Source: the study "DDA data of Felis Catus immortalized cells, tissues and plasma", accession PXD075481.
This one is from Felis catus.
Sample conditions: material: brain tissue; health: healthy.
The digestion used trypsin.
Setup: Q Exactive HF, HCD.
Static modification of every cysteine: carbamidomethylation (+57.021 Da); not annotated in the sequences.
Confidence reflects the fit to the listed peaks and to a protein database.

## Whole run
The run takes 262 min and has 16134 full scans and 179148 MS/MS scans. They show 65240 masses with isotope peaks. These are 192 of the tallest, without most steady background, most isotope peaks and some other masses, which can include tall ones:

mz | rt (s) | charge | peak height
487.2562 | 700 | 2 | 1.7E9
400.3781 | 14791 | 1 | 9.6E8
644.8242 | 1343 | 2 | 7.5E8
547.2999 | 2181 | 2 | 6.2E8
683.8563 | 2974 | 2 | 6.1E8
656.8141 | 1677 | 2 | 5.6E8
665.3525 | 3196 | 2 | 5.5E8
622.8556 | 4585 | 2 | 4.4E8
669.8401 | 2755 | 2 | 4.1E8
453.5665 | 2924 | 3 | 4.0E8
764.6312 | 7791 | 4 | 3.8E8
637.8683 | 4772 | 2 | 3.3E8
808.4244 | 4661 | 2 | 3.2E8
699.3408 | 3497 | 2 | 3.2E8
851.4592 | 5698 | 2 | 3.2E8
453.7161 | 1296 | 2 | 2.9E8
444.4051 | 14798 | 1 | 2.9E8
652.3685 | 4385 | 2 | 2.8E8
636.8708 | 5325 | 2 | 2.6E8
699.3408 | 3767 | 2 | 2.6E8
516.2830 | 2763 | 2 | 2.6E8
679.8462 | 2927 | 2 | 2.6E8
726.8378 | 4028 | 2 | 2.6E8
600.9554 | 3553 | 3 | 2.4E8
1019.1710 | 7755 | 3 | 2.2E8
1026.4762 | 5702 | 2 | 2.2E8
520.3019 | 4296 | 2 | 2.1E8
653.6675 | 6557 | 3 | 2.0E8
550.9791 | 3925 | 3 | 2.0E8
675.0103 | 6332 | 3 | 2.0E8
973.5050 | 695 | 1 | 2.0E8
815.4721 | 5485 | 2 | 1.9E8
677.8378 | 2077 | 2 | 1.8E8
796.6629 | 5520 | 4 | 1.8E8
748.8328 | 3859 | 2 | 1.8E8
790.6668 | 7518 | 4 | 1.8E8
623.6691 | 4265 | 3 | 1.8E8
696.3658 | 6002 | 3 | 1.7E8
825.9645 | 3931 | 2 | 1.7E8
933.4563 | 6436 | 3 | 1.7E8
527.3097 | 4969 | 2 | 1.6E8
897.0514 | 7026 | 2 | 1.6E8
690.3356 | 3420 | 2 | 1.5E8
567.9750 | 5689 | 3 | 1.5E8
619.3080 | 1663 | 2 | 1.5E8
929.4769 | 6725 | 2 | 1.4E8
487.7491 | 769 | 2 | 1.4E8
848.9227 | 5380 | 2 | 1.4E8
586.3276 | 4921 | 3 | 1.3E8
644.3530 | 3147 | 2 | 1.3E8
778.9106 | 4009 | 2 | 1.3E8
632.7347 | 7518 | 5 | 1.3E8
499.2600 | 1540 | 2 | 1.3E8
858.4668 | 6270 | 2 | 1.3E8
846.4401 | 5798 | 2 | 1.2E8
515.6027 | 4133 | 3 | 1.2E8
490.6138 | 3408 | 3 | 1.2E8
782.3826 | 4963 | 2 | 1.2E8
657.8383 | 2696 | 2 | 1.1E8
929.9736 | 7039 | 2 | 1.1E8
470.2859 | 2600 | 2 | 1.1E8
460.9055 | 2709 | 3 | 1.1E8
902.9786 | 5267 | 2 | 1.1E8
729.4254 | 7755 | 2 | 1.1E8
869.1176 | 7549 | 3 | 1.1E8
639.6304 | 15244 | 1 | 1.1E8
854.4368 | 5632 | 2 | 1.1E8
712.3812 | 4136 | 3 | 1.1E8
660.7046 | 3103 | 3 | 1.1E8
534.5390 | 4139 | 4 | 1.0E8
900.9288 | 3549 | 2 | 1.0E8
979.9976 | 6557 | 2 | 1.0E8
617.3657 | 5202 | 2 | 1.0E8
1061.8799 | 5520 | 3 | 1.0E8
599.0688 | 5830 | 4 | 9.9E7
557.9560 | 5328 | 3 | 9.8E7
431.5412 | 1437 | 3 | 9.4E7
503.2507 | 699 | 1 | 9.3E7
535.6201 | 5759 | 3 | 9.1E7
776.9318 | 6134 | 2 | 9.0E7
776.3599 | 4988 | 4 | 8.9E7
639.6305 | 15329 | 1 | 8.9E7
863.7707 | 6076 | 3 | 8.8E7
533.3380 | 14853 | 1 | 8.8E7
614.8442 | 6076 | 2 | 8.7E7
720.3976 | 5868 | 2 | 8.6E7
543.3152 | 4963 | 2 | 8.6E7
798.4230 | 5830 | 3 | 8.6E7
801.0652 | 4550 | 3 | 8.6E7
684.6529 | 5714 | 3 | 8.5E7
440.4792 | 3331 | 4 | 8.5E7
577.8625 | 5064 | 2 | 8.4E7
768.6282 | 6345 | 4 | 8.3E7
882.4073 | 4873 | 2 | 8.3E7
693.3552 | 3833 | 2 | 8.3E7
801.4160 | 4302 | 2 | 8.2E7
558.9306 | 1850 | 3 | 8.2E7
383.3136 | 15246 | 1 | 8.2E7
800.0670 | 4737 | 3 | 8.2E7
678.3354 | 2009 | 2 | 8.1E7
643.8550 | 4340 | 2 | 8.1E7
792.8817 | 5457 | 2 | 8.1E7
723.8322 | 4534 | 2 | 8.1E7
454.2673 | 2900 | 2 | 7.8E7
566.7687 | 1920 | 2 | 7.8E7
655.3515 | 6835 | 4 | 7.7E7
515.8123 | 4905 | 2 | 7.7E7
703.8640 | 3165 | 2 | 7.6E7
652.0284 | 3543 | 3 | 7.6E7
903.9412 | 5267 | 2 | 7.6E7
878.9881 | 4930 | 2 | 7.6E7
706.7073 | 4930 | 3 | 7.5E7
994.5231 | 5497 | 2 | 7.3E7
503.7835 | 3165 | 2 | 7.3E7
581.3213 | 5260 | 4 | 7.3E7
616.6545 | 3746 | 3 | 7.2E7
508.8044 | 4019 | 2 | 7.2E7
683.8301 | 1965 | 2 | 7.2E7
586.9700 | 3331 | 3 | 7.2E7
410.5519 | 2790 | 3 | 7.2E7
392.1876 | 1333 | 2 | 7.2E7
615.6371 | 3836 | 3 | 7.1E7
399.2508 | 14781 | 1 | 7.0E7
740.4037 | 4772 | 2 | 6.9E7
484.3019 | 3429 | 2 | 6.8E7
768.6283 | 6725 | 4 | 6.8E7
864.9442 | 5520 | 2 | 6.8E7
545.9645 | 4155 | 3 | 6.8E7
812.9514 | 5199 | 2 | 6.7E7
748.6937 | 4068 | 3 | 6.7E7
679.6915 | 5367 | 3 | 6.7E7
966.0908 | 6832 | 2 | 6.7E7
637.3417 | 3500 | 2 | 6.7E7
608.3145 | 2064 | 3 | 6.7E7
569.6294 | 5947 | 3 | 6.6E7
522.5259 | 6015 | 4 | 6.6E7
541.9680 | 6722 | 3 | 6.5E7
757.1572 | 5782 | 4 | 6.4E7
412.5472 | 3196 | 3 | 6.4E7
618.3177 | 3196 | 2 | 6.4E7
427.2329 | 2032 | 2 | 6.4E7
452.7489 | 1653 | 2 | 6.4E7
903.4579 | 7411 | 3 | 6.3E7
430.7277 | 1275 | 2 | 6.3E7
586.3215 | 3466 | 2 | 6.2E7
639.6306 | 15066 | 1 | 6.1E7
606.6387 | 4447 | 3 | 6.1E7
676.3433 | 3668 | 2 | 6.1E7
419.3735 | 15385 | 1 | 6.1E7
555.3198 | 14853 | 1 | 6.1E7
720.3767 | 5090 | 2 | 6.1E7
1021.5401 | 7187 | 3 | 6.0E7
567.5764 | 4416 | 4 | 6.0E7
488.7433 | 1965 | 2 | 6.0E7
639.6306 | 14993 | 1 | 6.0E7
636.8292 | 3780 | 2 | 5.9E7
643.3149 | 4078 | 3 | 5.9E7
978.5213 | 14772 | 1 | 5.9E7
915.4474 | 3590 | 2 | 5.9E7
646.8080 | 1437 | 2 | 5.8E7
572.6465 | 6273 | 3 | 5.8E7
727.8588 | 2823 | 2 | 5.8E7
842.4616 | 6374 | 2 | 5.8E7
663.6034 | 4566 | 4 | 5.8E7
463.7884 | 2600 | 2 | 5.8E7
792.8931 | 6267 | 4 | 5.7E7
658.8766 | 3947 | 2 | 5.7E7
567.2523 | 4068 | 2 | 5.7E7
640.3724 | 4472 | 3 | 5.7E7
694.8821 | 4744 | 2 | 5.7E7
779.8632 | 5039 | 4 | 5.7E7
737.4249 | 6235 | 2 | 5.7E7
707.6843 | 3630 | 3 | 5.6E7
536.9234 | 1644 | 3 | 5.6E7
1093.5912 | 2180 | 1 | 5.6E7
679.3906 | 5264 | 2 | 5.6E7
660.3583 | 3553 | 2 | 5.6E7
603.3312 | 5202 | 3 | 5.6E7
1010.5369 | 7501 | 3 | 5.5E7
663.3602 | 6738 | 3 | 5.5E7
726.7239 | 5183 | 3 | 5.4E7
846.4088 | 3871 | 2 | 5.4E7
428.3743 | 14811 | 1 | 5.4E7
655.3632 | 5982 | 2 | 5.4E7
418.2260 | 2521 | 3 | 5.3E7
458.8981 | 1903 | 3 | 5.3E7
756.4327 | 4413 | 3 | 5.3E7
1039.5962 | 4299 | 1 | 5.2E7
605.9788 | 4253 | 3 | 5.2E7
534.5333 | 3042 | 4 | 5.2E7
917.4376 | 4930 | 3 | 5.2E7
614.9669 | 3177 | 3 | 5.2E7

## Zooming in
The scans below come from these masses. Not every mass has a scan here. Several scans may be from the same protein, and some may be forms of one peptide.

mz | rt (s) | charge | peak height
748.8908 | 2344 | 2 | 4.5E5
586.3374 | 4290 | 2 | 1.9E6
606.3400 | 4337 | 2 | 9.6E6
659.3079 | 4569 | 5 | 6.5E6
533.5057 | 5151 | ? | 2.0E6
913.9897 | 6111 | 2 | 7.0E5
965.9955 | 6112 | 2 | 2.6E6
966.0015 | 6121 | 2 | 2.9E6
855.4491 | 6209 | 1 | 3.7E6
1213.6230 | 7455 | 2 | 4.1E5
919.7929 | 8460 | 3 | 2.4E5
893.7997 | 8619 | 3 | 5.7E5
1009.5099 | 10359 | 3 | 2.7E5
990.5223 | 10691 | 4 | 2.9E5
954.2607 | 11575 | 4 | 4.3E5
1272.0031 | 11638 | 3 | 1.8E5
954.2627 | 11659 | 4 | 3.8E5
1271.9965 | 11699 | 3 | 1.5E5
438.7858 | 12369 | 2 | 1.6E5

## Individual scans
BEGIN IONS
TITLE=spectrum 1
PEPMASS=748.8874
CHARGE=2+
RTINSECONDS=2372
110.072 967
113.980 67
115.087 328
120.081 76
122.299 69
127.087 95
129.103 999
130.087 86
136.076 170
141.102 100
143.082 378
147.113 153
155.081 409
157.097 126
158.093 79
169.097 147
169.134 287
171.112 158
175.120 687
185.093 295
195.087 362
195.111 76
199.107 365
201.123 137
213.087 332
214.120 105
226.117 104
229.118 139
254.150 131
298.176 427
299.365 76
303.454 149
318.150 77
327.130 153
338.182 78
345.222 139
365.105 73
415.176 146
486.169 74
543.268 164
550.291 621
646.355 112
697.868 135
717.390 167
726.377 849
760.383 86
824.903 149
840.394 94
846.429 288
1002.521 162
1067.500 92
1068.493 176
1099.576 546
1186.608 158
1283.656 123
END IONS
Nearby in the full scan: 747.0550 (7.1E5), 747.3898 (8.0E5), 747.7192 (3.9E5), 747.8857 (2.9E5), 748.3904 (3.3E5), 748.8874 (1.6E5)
Interpretation: AAAPSPGVEATLQER
Certainty: near certain, 99%
Competing matches: nothing close
Source protein: C2 domain-containing protein (CC2D1A, A0ABI8ASV8)
Fragment annotation: 115.087 [a2], 143.082 [b2], 158.093 [y1-NH3], 175.120 [y1], 214.120 [b3], 254.150 [int PGV], 550.291 [y10^2], 646.355 [y5], 717.390 [y6], 846.429 [y7], 1002.521 [y9], 1099.576 [y10], 1186.608 [y11], 1283.656 [y12]

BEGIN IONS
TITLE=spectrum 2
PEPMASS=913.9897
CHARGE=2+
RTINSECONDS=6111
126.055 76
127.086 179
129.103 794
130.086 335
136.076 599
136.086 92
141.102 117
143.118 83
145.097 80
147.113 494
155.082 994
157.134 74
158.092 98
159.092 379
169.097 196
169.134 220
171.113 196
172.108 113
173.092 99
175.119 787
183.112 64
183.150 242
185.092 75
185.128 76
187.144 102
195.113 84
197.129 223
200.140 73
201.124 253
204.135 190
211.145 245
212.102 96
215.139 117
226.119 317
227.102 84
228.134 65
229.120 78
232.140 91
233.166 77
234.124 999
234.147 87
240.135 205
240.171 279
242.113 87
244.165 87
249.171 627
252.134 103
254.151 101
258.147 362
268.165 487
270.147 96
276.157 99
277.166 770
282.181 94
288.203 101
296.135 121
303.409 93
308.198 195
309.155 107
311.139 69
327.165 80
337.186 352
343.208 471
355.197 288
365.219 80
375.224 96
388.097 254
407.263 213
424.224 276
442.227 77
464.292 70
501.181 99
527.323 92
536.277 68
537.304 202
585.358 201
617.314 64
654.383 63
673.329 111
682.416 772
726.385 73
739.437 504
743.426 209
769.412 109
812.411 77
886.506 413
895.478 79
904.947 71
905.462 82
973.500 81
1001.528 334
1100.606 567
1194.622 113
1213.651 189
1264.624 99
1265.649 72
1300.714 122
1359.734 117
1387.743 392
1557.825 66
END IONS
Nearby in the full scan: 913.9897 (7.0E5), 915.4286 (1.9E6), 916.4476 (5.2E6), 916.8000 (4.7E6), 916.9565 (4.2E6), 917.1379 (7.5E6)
Interpretation: TAPGLSSIVDFGPPLVEK
Certainty: near certain, 99%
Competing matches: nothing close
Source protein: Actin interacting protein 3-like C-terminal domain-containing protein (KIAA1217, A0ABI7XN02)
Fragment annotation: 129.103 [y1-H2O], 130.086 [y1-NH3], 145.097 [a2], 147.113 [y1], 155.082 [b2-H2O], 173.092 [b2], 226.119 [int APG], 252.134 [b3-H2O], 258.147 [y2-H2O], 268.165 [int PGL], 270.147 [b3], 276.157 [y2], 308.198 [int PPL], 309.155 [b4-H2O], 327.165 [b4], 355.197 [int PGLS], 365.219 [int GPPL], 375.224 [y3], 407.263 [int PPLV], 442.227 [int PGLSS], 585.358 [y5], 682.416 [y6], 739.437 [y7], 886.506 [y8], 1001.528 [y9], 1100.606 [y10], 1300.714 [y12], 1387.743 [y13], 1557.825 [y15]

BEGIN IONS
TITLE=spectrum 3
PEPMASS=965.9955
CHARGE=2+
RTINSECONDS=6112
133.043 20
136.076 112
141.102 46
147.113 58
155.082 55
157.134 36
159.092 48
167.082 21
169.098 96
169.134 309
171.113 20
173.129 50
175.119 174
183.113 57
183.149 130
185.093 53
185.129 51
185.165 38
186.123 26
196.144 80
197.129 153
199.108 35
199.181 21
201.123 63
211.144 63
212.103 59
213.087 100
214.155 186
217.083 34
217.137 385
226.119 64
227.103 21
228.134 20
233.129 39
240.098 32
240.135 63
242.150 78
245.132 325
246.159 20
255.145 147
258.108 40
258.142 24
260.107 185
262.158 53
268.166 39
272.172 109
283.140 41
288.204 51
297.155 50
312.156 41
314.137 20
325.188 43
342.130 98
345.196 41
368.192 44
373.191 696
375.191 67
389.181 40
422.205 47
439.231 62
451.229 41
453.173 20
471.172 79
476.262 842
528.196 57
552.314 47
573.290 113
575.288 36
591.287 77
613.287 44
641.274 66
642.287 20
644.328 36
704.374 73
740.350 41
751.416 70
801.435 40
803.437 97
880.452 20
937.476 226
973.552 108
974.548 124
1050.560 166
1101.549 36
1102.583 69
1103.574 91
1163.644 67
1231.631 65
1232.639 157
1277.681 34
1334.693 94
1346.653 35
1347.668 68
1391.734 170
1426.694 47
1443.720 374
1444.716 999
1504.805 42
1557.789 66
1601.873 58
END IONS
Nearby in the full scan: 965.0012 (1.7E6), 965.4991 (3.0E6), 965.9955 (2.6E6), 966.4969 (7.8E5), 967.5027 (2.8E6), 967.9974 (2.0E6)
Interpretation: LSEPLGGNLLGEYTQLAR
Certainty: very likely, 90%
Competing matches: nothing close
Source protein: CN hydrolase domain-containing protein (NIT1, A0ABI7YBL3)
Fragment annotation: 136.076 [Y immonium], 173.129 [a2], 175.119 [y1], 183.113 [b2-H2O], 201.123 [b2], 228.134 [int LGG], 246.159 [y2], 268.166 [int PLG], 312.156 [b3-H2O], 314.137 [int SEP], 325.188 [int PLGG], 439.231 [int PLGGN], 552.314 [int PLGGNL], 751.416 [y6], 801.435 [y15^2], 880.452 [y7], 937.476 [y8], 1050.560 [y9], 1163.644 [y10], 1277.681 [y11], 1334.693 [y12], 1391.734 [y13], 1444.716 [b14], 1504.805 [y14], 1601.873 [y15]
Another precursor seems to contribute: LMQIPDEEGIVIDGFPR (2+, m/z 964.99): 245.132 [b2], 272.172 [y2], 373.191 [b3], 476.262 [y4], 591.287 [y5], 704.374 [y6], 803.437 [y7], 973.552 [y9], 1102.583 [y10], 1231.631 [y11], 1346.653 [y12], 1443.720 [y13]

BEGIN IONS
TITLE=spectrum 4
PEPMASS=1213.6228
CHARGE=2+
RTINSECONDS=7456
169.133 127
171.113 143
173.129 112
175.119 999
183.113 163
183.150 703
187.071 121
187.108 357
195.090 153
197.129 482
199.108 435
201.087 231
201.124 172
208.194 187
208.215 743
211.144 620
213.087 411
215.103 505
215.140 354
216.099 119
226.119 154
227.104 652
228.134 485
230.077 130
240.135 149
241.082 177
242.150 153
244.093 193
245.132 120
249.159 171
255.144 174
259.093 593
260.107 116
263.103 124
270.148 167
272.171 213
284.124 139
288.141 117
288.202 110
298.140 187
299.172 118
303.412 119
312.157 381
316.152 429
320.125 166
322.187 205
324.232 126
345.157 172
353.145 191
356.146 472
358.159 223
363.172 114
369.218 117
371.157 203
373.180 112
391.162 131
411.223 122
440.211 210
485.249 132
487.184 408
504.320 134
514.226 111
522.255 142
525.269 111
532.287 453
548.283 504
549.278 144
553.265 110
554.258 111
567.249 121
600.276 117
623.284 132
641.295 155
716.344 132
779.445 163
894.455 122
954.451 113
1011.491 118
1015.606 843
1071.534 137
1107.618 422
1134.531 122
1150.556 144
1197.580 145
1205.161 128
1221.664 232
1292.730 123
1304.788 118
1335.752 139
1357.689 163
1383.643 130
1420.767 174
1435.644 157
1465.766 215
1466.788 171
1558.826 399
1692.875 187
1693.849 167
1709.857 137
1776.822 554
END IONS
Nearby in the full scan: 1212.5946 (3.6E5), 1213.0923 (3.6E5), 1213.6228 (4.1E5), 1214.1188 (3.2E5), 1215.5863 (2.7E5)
Interpretation: EEVIFDN(+0.98)LMLNPVSQLSHAIR
Certainty: long shot, 20%
Competing matches: EEVIFDNLMLNPVSQLSHAIR at M+1 [long shot, 15%]; EEVIFDNLMLN(+0.98)PVSQLSHAIR [long shot, 10%]; PLVASAEAEEELEWQVASRRR [long shot, 10%]
Source protein: FHA domain-containing protein (CEP170B, A0ABI7XLB6), if the peptide is right
Fragment annotation for the first candidate: 175.119 [y1], 241.082 [b2-H2O], 259.093 [b2], 288.202 [y2], 358.159 [b3], 1107.618 [y10], 1221.664 [y11], 1465.766 [y13]

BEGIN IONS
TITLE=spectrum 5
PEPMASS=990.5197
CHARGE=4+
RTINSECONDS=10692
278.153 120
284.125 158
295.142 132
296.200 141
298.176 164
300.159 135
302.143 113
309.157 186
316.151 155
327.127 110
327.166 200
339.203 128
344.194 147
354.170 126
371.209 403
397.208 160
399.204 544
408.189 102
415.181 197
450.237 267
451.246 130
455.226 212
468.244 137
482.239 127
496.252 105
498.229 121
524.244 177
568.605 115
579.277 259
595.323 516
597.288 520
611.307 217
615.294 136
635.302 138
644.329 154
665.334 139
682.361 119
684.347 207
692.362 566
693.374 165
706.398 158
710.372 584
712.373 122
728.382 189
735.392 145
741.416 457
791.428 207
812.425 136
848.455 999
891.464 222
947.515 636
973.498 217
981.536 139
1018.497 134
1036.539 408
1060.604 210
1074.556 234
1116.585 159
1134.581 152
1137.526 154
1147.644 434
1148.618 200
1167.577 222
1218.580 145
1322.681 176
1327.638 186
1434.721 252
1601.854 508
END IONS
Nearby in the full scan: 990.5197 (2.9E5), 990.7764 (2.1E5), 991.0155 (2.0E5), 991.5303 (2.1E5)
Interpretation: TVDVAELPVPPGFPPIQGLEATEPTQQSLVGVLETAMK
Certainty: very likely, 90%
Competing matches: nothing close
Source protein: C2 domain-containing protein (CC2D1A, A0ABI8ASV8)
Fragment annotation: 278.153 [y2], 309.157 [int PTQ-H2O], 316.151 [b3], 327.166 [int PTQ], 339.203 [int PIQ], 397.208 [b4-H2O], 399.204 [int PPGF], 415.181 [int DVAE], 450.237 [y4], 455.226 [int PTQQ], 468.244 [b5-H2O], 496.252 [int PPGFP], 579.277 [y5], 595.323 [int PVPPGF], 597.288 [b6-H2O], 615.294 [b6], 692.362 [y6], 693.374 [y13-H2O^2], 710.372 [b7-H2O], 728.382 [b7], 791.428 [y7], 848.455 [y8], 947.515 [y9], 1060.604 [y10], 1147.644 [y11], 1322.681 [b13], 1601.854 [y15]

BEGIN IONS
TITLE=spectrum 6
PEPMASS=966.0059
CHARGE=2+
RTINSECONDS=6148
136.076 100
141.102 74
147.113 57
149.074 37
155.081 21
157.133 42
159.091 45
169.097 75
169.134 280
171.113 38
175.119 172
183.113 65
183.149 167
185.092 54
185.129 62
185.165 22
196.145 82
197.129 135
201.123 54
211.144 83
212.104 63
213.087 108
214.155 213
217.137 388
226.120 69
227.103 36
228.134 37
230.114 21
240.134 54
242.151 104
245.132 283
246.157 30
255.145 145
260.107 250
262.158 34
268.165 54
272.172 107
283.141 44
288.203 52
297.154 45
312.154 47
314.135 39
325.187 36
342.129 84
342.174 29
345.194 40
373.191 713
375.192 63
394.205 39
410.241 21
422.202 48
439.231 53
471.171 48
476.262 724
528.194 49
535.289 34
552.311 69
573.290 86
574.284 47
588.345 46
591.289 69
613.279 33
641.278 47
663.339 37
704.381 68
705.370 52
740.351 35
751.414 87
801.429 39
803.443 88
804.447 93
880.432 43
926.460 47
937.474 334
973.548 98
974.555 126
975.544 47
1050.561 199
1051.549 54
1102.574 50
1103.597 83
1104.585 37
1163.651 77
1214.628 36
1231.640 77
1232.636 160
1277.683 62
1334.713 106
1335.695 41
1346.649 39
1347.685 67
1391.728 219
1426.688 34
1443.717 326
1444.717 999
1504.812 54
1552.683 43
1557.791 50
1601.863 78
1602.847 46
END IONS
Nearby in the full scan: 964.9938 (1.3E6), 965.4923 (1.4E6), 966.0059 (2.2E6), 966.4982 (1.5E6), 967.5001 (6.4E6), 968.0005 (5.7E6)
The same precursor as scan 3. Recurring here: that scan's y9, y10, y11, y12, y13, y14, y15 and y15^2.
Interpretation: LSEPLGGNLLGEYTQLAR
Certainty: near certain, 99%
Competing matches: nothing close
Source protein: CN hydrolase domain-containing protein (NIT1, A0ABI7YBL3)
Fragment annotation: 136.076 [Y immonium], 175.119 [y1], 183.113 [b2-H2O], 201.123 [b2], 228.134 [int LGG], 246.157 [y2], 268.165 [int PLG], 312.154 [b3-H2O], 314.135 [int SEP], 325.187 [int PLGG], 342.174 [int LGGN], 439.231 [int PLGGN], 552.311 [int PLGGNL], 588.345 [y5], 751.414 [y6], 801.429 [y15^2], 937.474 [y8], 1050.561 [y9], 1163.651 [y10], 1277.683 [y11], 1334.713 [y12], 1391.728 [y13], 1444.717 [b14], 1504.812 [y14], 1601.863 [y15]
Another precursor seems to contribute: LMQIPDEEGIVIDGFPR (2+, m/z 964.99): 245.132 [b2], 272.172 [y2], 373.191 [b3], 476.262 [y4], 591.289 [y5], 803.443 [y7], 973.548 [y9], 1231.640 [y11], 1443.717 [y13]

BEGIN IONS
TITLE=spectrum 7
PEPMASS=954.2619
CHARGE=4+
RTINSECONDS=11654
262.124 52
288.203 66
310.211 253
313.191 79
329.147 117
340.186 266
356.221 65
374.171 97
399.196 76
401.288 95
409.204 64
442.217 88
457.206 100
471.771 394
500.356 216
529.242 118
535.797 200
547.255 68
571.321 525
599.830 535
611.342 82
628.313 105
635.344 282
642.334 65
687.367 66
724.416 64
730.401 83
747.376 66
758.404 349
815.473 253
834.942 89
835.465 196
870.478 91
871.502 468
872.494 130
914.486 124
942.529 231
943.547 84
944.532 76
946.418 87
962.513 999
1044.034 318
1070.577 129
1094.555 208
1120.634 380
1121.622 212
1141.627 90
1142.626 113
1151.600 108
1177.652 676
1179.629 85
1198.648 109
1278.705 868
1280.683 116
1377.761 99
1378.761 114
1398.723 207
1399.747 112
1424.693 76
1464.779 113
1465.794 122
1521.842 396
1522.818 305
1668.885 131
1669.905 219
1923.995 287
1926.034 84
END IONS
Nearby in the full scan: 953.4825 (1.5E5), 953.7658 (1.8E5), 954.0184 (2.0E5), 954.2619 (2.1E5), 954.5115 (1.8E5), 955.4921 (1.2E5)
Interpretation: FPELSLALAQAGAEILTYPSAFGSVTGPAHWEVLLR at M+2
Certainty: near certain, 98%
Competing matches: nothing close
Source protein: CN hydrolase domain-containing protein (NIT1, A0ABI7YBL3)
Fragment annotation: 288.203 [y2], 329.147 [int AGAE], 340.186 [int PEL], 356.221 [int EIL], 374.171 [b3], 401.288 [y3], 500.356 [y4], 547.255 [int PSAFGS], 611.342 [int PELSLA], 687.367 [b6], 758.404 [b7], 815.473 [y6], 834.942 [y15^2], 870.478 [y16^2], 871.502 [b8], 942.529 [b9], 962.513 [y18^2], 1044.034 [y19^2], 1070.577 [b10], 1094.555 [y20^2], 1120.634 [y9], 1141.627 [b11], 1142.626 [b11 isotope], 1177.652 [y10], 1198.648 [b12], 1278.705 [y11], 1377.761 [y12], 1378.761 [y12 isotope], 1398.723 [b14], 1464.779 [y13], 1465.794 [y13 isotope], 1521.842 [y14], 1668.885 [y15], 1923.995 [y18]

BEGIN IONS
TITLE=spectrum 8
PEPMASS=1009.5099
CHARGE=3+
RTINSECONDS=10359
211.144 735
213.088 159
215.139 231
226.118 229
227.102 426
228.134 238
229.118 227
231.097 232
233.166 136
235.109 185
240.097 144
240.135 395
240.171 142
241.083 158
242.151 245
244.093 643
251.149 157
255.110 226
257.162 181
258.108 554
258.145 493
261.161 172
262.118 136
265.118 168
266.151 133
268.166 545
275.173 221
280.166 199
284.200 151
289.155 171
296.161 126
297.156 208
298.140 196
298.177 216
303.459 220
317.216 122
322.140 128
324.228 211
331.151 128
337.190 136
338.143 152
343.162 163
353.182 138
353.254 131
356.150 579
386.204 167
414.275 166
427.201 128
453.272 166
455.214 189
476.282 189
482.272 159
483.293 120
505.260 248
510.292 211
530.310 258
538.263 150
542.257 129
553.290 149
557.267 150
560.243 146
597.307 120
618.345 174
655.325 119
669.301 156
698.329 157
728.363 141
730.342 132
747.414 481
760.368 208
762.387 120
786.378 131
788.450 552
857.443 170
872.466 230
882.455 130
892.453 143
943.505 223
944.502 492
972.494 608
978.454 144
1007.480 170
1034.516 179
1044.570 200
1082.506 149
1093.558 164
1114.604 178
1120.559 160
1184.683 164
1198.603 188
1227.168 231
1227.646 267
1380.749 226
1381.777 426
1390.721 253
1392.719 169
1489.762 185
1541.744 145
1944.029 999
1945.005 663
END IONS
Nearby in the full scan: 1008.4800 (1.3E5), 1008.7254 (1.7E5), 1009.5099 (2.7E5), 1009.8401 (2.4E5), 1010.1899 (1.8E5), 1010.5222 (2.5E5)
Interpretation: NASTSLGPILEPEEVVDKLMDGILTEQK
Certainty: very likely, 90%
Competing matches: nothing close
Source protein: Estradiol 17-beta-dehydrogenase 11 (HSD17B11, A0ABI7YRL8)
Fragment annotation: 255.110 [b3-H2O], 257.162 [y2-H2O], 258.145 [y2-NH3], 268.166 [int LGP], 275.173 [y2], 324.228 [int PIL], 356.150 [b4-H2O], 386.204 [y3-H2O], 453.272 [int PILE], 455.214 [int PEEV], 505.260 [y4], 557.267 [b6-NH3], 618.345 [y5], 728.363 [b8], 788.450 [y7], 972.494 [y17^2], 1034.516 [y9], 1093.558 [y19^2], 1227.168 [y22^2], 1390.721 [y12], 1944.029 [y17]

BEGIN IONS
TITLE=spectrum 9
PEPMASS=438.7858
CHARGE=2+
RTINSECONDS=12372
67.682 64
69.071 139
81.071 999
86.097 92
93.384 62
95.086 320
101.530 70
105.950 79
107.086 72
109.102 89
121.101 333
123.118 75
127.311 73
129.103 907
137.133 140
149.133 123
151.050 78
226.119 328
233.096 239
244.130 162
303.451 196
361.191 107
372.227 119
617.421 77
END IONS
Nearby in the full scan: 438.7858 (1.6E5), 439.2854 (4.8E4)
Interpretation: KRGSIVSK at M+2
Certainty: toss-up, 60%
Competing matches: nothing close
Source protein: Phosphoribosyl pyrophosphate synthase-associated protein 2 (PRPSAP2, A0ABI7Y1N2), if the peptide is right
Fragment annotation: 86.097 [L/I immonium], 129.103 [y1-H2O]

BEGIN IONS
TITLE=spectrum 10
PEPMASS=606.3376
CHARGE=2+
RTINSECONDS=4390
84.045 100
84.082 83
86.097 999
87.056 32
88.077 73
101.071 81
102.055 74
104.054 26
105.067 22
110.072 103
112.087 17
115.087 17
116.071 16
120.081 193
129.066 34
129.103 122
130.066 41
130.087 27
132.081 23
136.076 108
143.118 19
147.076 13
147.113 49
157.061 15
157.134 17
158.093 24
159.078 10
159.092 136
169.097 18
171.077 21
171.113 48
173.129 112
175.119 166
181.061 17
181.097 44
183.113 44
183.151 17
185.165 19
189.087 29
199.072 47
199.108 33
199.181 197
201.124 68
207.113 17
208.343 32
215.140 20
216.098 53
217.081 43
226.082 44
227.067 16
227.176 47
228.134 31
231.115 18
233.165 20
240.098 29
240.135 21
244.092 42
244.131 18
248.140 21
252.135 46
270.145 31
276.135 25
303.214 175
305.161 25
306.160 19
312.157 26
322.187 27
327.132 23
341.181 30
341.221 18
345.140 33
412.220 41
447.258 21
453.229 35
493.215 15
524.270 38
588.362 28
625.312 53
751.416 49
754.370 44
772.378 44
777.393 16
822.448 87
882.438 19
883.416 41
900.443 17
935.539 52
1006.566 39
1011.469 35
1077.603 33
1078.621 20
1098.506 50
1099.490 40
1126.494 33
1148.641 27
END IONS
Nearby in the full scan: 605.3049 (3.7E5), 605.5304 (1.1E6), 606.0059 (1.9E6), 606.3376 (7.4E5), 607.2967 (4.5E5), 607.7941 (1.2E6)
Interpretation: TPAAALDNLVAR
Certainty: likely, 65%
Competing matches: nothing close
Source protein: 2'-5' oligoadenylate synthase (OAS3, A0ABI7XW00), if the peptide is right
Fragment annotation: 86.097 [L/I immonium], 87.056 [N immonium], 112.087 [R-NH3 immonium], 158.093 [y1-NH3], 171.113 [a2], 175.119 [y1], 181.097 [b2-H2O], 199.108 [b2], 240.135 [int PAA], 252.135 [b3-H2O], 270.145 [b3], 341.181 [b4], 412.220 [b5], 754.370 [b8]

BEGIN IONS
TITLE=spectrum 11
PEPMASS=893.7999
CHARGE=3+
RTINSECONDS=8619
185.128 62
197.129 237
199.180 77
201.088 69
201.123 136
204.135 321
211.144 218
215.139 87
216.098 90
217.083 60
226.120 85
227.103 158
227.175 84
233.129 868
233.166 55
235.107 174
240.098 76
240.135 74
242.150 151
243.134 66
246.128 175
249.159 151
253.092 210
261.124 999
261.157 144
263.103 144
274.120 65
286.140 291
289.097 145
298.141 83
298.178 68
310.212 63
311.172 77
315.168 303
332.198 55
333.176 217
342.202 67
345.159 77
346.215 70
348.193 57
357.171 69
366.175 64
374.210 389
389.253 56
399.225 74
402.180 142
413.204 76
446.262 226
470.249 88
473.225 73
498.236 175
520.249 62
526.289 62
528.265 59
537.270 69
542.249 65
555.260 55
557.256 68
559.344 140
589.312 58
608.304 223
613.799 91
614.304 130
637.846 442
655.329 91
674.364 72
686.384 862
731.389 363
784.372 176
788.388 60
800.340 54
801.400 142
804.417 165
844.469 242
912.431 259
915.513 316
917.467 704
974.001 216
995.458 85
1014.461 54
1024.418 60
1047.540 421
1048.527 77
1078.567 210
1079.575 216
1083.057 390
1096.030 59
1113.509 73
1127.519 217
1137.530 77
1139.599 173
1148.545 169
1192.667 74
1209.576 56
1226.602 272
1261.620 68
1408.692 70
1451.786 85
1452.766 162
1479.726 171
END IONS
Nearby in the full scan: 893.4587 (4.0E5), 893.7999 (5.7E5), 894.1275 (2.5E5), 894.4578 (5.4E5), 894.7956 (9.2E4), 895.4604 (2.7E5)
Interpretation: LGACLAFLPEAFDFVARDPAETLR
Certainty: very likely, 90%
Competing matches: nothing close
Source protein: CN hydrolase domain-containing protein (NIT1, A0ABI7YBL3)
Fragment annotation: 242.150 [b3], 289.097 [int GAC], 298.141 [int PEA], 332.198 [int LAF], 345.159 [int ACL], 389.253 [y3], 402.180 [b4], 470.249 [y8-H2O^2], 637.846 [y11^2], 686.384 [y6], 784.372 [y7-NH3], 801.400 [y7], 804.417 [y14^2], 917.467 [y16^2], 974.001 [y17^2], 1047.540 [y18^2], 1083.057 [y19^2], 1139.599 [y20^2]

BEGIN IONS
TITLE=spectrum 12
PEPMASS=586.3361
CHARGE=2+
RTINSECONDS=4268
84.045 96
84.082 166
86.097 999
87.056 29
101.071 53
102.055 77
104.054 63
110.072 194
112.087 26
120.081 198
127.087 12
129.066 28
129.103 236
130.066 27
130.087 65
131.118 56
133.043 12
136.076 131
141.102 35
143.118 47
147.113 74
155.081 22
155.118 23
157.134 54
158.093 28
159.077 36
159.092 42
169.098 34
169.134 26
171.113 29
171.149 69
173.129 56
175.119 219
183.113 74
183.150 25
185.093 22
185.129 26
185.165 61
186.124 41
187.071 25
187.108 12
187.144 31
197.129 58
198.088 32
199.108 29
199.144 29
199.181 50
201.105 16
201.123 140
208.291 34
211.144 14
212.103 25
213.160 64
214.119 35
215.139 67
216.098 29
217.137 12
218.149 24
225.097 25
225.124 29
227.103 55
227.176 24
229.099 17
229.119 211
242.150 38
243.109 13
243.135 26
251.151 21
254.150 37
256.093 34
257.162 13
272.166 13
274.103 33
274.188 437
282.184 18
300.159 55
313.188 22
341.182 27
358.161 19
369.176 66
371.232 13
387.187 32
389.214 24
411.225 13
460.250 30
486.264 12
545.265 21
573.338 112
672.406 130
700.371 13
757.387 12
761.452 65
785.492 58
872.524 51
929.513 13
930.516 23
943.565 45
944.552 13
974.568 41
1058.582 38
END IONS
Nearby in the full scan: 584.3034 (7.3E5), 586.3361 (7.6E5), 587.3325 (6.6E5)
Interpretation: LDASLVIADVR
Certainty: near certain, 99%
Competing matches: nothing close
Source protein: Hyaluronan and proteoglycan link protein 2 (HAPLN2, A0ABI7WR14)
Fragment annotation: 86.097 [L/I immonium], 112.087 [R-NH3 immonium], 157.134 [int IA-CO], 158.093 [y1-NH3], 159.077 [int AS], 175.119 [y1], 185.129 [int IA], 185.165 [int LV-CO], 187.071 [int DA], 201.123 [a2], 213.160 [int LV], 229.119 [b2], 256.093 [int DAS-H2O], 257.162 [y2-NH3], 272.166 [a3], 274.103 [int DAS], 274.188 [y2], 300.159 [b3], 369.176 [b4-H2O], 371.232 [int ASLV], 387.187 [b4], 389.214 [y3], 460.250 [y4], 573.338 [y5], 672.406 [y6], 785.492 [y7], 872.524 [y8], 943.565 [y9], 1058.582 [y10]

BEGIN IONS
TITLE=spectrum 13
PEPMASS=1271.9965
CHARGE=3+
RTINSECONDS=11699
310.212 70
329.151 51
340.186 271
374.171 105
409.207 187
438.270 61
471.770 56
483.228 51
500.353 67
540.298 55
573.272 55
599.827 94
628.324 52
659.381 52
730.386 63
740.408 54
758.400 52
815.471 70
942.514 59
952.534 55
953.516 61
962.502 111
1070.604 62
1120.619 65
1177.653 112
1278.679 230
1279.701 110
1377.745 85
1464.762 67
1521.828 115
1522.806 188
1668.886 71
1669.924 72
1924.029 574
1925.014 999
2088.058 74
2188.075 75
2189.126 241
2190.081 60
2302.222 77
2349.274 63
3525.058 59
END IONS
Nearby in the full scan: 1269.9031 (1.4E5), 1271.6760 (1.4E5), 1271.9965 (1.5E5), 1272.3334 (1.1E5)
Interpretation: FPELSLALAQAGAEILTYPSAFGSVTGPAHWEVLLR at M+2
Certainty: likely, 75%
Competing matches: FPELSLALAQ(+0.98)AGAEILTYPSAFGSVTGPAHWEVLLR at M+1 [long shot, 15%]
A deamidated peptide is hard to tell from a heavier isotope of the unmodified one.
Source protein: CN hydrolase domain-containing protein (NIT1, A0ABI7YBL3)
Fragment annotation for the first candidate: 340.186 [int PEL], 374.171 [b3], 500.353 [y4], 540.298 [int PELSL], 740.408 [b7-H2O], 758.400 [b7], 815.471 [y6], 942.514 [b9], 952.534 [y7], 953.516 [y18-H2O^2], 962.502 [y18^2], 1070.604 [b10], 1120.619 [y9], 1177.653 [y10], 1278.679 [y11], 1377.745 [y12], 1464.762 [y13], 1521.828 [y14], 1668.886 [y15], 1924.029 [y18], 2188.075 [y20]

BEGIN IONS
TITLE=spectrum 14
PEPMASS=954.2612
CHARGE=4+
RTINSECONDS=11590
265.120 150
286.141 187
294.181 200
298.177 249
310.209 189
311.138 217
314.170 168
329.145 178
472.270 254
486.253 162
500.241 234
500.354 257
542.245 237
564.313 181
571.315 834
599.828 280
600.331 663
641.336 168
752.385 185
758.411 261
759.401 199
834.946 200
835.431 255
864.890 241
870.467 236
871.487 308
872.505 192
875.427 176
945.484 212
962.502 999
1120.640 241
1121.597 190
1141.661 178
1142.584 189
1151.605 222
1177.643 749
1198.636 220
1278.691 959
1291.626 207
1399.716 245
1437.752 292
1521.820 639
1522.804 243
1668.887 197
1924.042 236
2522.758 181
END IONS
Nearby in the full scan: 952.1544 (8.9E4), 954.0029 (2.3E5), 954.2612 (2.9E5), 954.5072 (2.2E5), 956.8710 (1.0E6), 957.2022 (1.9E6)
Interpretation: FPELSLALAQAGAEILTYPSAFGSVTGPAHWEVLLR at M+2
Certainty: very likely, 90%
Competing matches: nothing close
Source protein: CN hydrolase domain-containing protein (NIT1, A0ABI7YBL3)
Fragment annotation: 265.120 [int TY], 314.170 [int AEI], 329.145 [int AGAE], 500.354 [y4], 758.411 [b7], 834.946 [y15^2], 870.467 [y16^2], 871.487 [b8], 962.502 [y18^2], 1120.640 [y9], 1142.584 [y21-NH3^2], 1177.643 [y10], 1198.636 [b12], 1278.691 [y11], 1521.820 [y14], 1668.887 [y15]

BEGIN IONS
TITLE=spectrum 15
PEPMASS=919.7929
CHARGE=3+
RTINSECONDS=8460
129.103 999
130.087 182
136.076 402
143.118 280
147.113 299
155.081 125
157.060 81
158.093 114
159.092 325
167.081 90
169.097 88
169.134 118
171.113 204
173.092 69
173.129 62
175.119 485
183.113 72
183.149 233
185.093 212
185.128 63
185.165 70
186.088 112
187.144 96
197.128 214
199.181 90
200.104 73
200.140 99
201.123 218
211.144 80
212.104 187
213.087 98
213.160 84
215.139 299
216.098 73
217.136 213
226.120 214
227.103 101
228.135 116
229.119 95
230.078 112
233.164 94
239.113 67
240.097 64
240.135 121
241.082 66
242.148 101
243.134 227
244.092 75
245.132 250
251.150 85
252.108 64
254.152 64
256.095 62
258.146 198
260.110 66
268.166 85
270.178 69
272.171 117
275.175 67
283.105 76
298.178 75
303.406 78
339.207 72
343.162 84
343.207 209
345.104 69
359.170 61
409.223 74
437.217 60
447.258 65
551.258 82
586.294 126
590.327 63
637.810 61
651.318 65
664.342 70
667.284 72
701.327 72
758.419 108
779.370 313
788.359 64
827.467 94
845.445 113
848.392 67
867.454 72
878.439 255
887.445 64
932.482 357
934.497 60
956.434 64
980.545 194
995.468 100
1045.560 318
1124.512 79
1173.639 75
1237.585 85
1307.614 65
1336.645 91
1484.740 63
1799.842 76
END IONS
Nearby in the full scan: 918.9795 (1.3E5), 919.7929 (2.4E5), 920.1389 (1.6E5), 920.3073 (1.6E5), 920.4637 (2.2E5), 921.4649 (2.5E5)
Interpretation: DPQELLHNQQAFVIEFFDQDAPR
Certainty: very likely, 90%
Competing matches: nothing close
Source protein: FHA domain-containing protein (CEP170B, A0ABI7XLB6)
Fragment annotation: 158.093 [y1-NH3], 175.119 [y1], 185.093 [a2], 213.087 [b2], 272.171 [y2], 343.207 [y3], 586.294 [y5], 637.810 [b11^2], 701.327 [y6], 848.392 [y7], 995.468 [y8], 1124.512 [y9], 1237.585 [y10], 1336.645 [y11]

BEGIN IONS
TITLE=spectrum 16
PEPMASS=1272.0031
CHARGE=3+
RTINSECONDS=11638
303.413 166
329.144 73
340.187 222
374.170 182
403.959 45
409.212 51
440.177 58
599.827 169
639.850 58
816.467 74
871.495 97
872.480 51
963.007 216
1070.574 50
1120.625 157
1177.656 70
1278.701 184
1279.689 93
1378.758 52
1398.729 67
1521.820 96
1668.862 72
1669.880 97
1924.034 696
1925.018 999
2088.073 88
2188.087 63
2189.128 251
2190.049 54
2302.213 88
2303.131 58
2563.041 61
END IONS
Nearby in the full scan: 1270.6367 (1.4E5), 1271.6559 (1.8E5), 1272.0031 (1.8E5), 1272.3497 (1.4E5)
Interpretation: FPELSLALAQAGAEILTYPSAFGSVTGPAHWEVLLR at M+2
Certainty: very likely, 90%
Competing matches: nothing close
Source protein: CN hydrolase domain-containing protein (NIT1, A0ABI7YBL3)
Fragment annotation: 329.144 [int AGAE], 340.187 [int PEL], 374.170 [b3], 639.850 [y11^2], 871.495 [b8], 1070.574 [b10], 1120.625 [y9], 1177.656 [y10], 1278.701 [y11], 1398.729 [b14], 1521.820 [y14], 1668.862 [y15], 1924.034 [y18], 2188.087 [y20]

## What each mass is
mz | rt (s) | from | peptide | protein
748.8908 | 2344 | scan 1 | AAAPSPGVEATLQER | CC2D1A
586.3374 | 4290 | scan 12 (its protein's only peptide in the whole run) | LDASLVIADVR | HAPLN2 (rests on one peptide)
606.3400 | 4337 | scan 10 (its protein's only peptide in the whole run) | TPAAALDNLVAR (uncertain) | OAS3, if the peptide is right (rests on one peptide)
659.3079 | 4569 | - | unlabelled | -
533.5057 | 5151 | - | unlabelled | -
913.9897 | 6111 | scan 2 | TAPGLSSIVDFGPPLVEK | Actin interacting protein 3-like C-terminal domain-containing protein (A0ABI7XN02)
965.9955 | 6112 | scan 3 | LSEPLGGNLLGEYTQLAR | NIT1
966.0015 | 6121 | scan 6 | LSEPLGGNLLGEYTQLAR | NIT1
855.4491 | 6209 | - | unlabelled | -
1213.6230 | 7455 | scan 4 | EEVIFDN(+0.98)LMLNPVSQLSHAIR (only a guess) | CEP170B, if the peptide is right
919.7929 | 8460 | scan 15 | DPQELLHNQQAFVIEFFDQDAPR | CEP170B
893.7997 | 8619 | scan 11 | LGACLAFLPEAFDFVARDPAETLR | NIT1
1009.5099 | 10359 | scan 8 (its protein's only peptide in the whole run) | NASTSLGPILEPEEVVDKLMDGILTEQK | HSD17B11 (rests on one peptide)
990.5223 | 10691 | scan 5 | TVDVAELPVPPGFPPIQGLEATEPTQQSLVGVLETAMK | CC2D1A
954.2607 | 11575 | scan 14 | FPELSLALAQAGAEILTYPSAFGSVTGPAHWEVLLR at M+2 | NIT1
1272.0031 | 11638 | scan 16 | FPELSLALAQAGAEILTYPSAFGSVTGPAHWEVLLR at M+2 | NIT1
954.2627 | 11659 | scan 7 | FPELSLALAQAGAEILTYPSAFGSVTGPAHWEVLLR at M+2 | NIT1
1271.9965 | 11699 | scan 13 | FPELSLALAQAGAEILTYPSAFGSVTGPAHWEVLLR at M+2 (uncertain) | NIT1
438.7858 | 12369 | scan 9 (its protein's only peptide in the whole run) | KRGSIVSK at M+2 (uncertain) | PRPSAP2, if the peptide is right (rests on one peptide)

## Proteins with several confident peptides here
- Scans 1 and 5: 2 peptides of C2 domain-containing protein (CC2D1A, A0ABI8ASV8). These scans cover residues 295-309 and 564-601 of its 1118 residues.
- Scans 3, 6, 7, 11, 13, 14 and 16: 3 peptides of CN hydrolase domain-containing protein (NIT1, A0ABI7YBL3). These scans cover residues 78-119 and 209-244 of its 328 residues.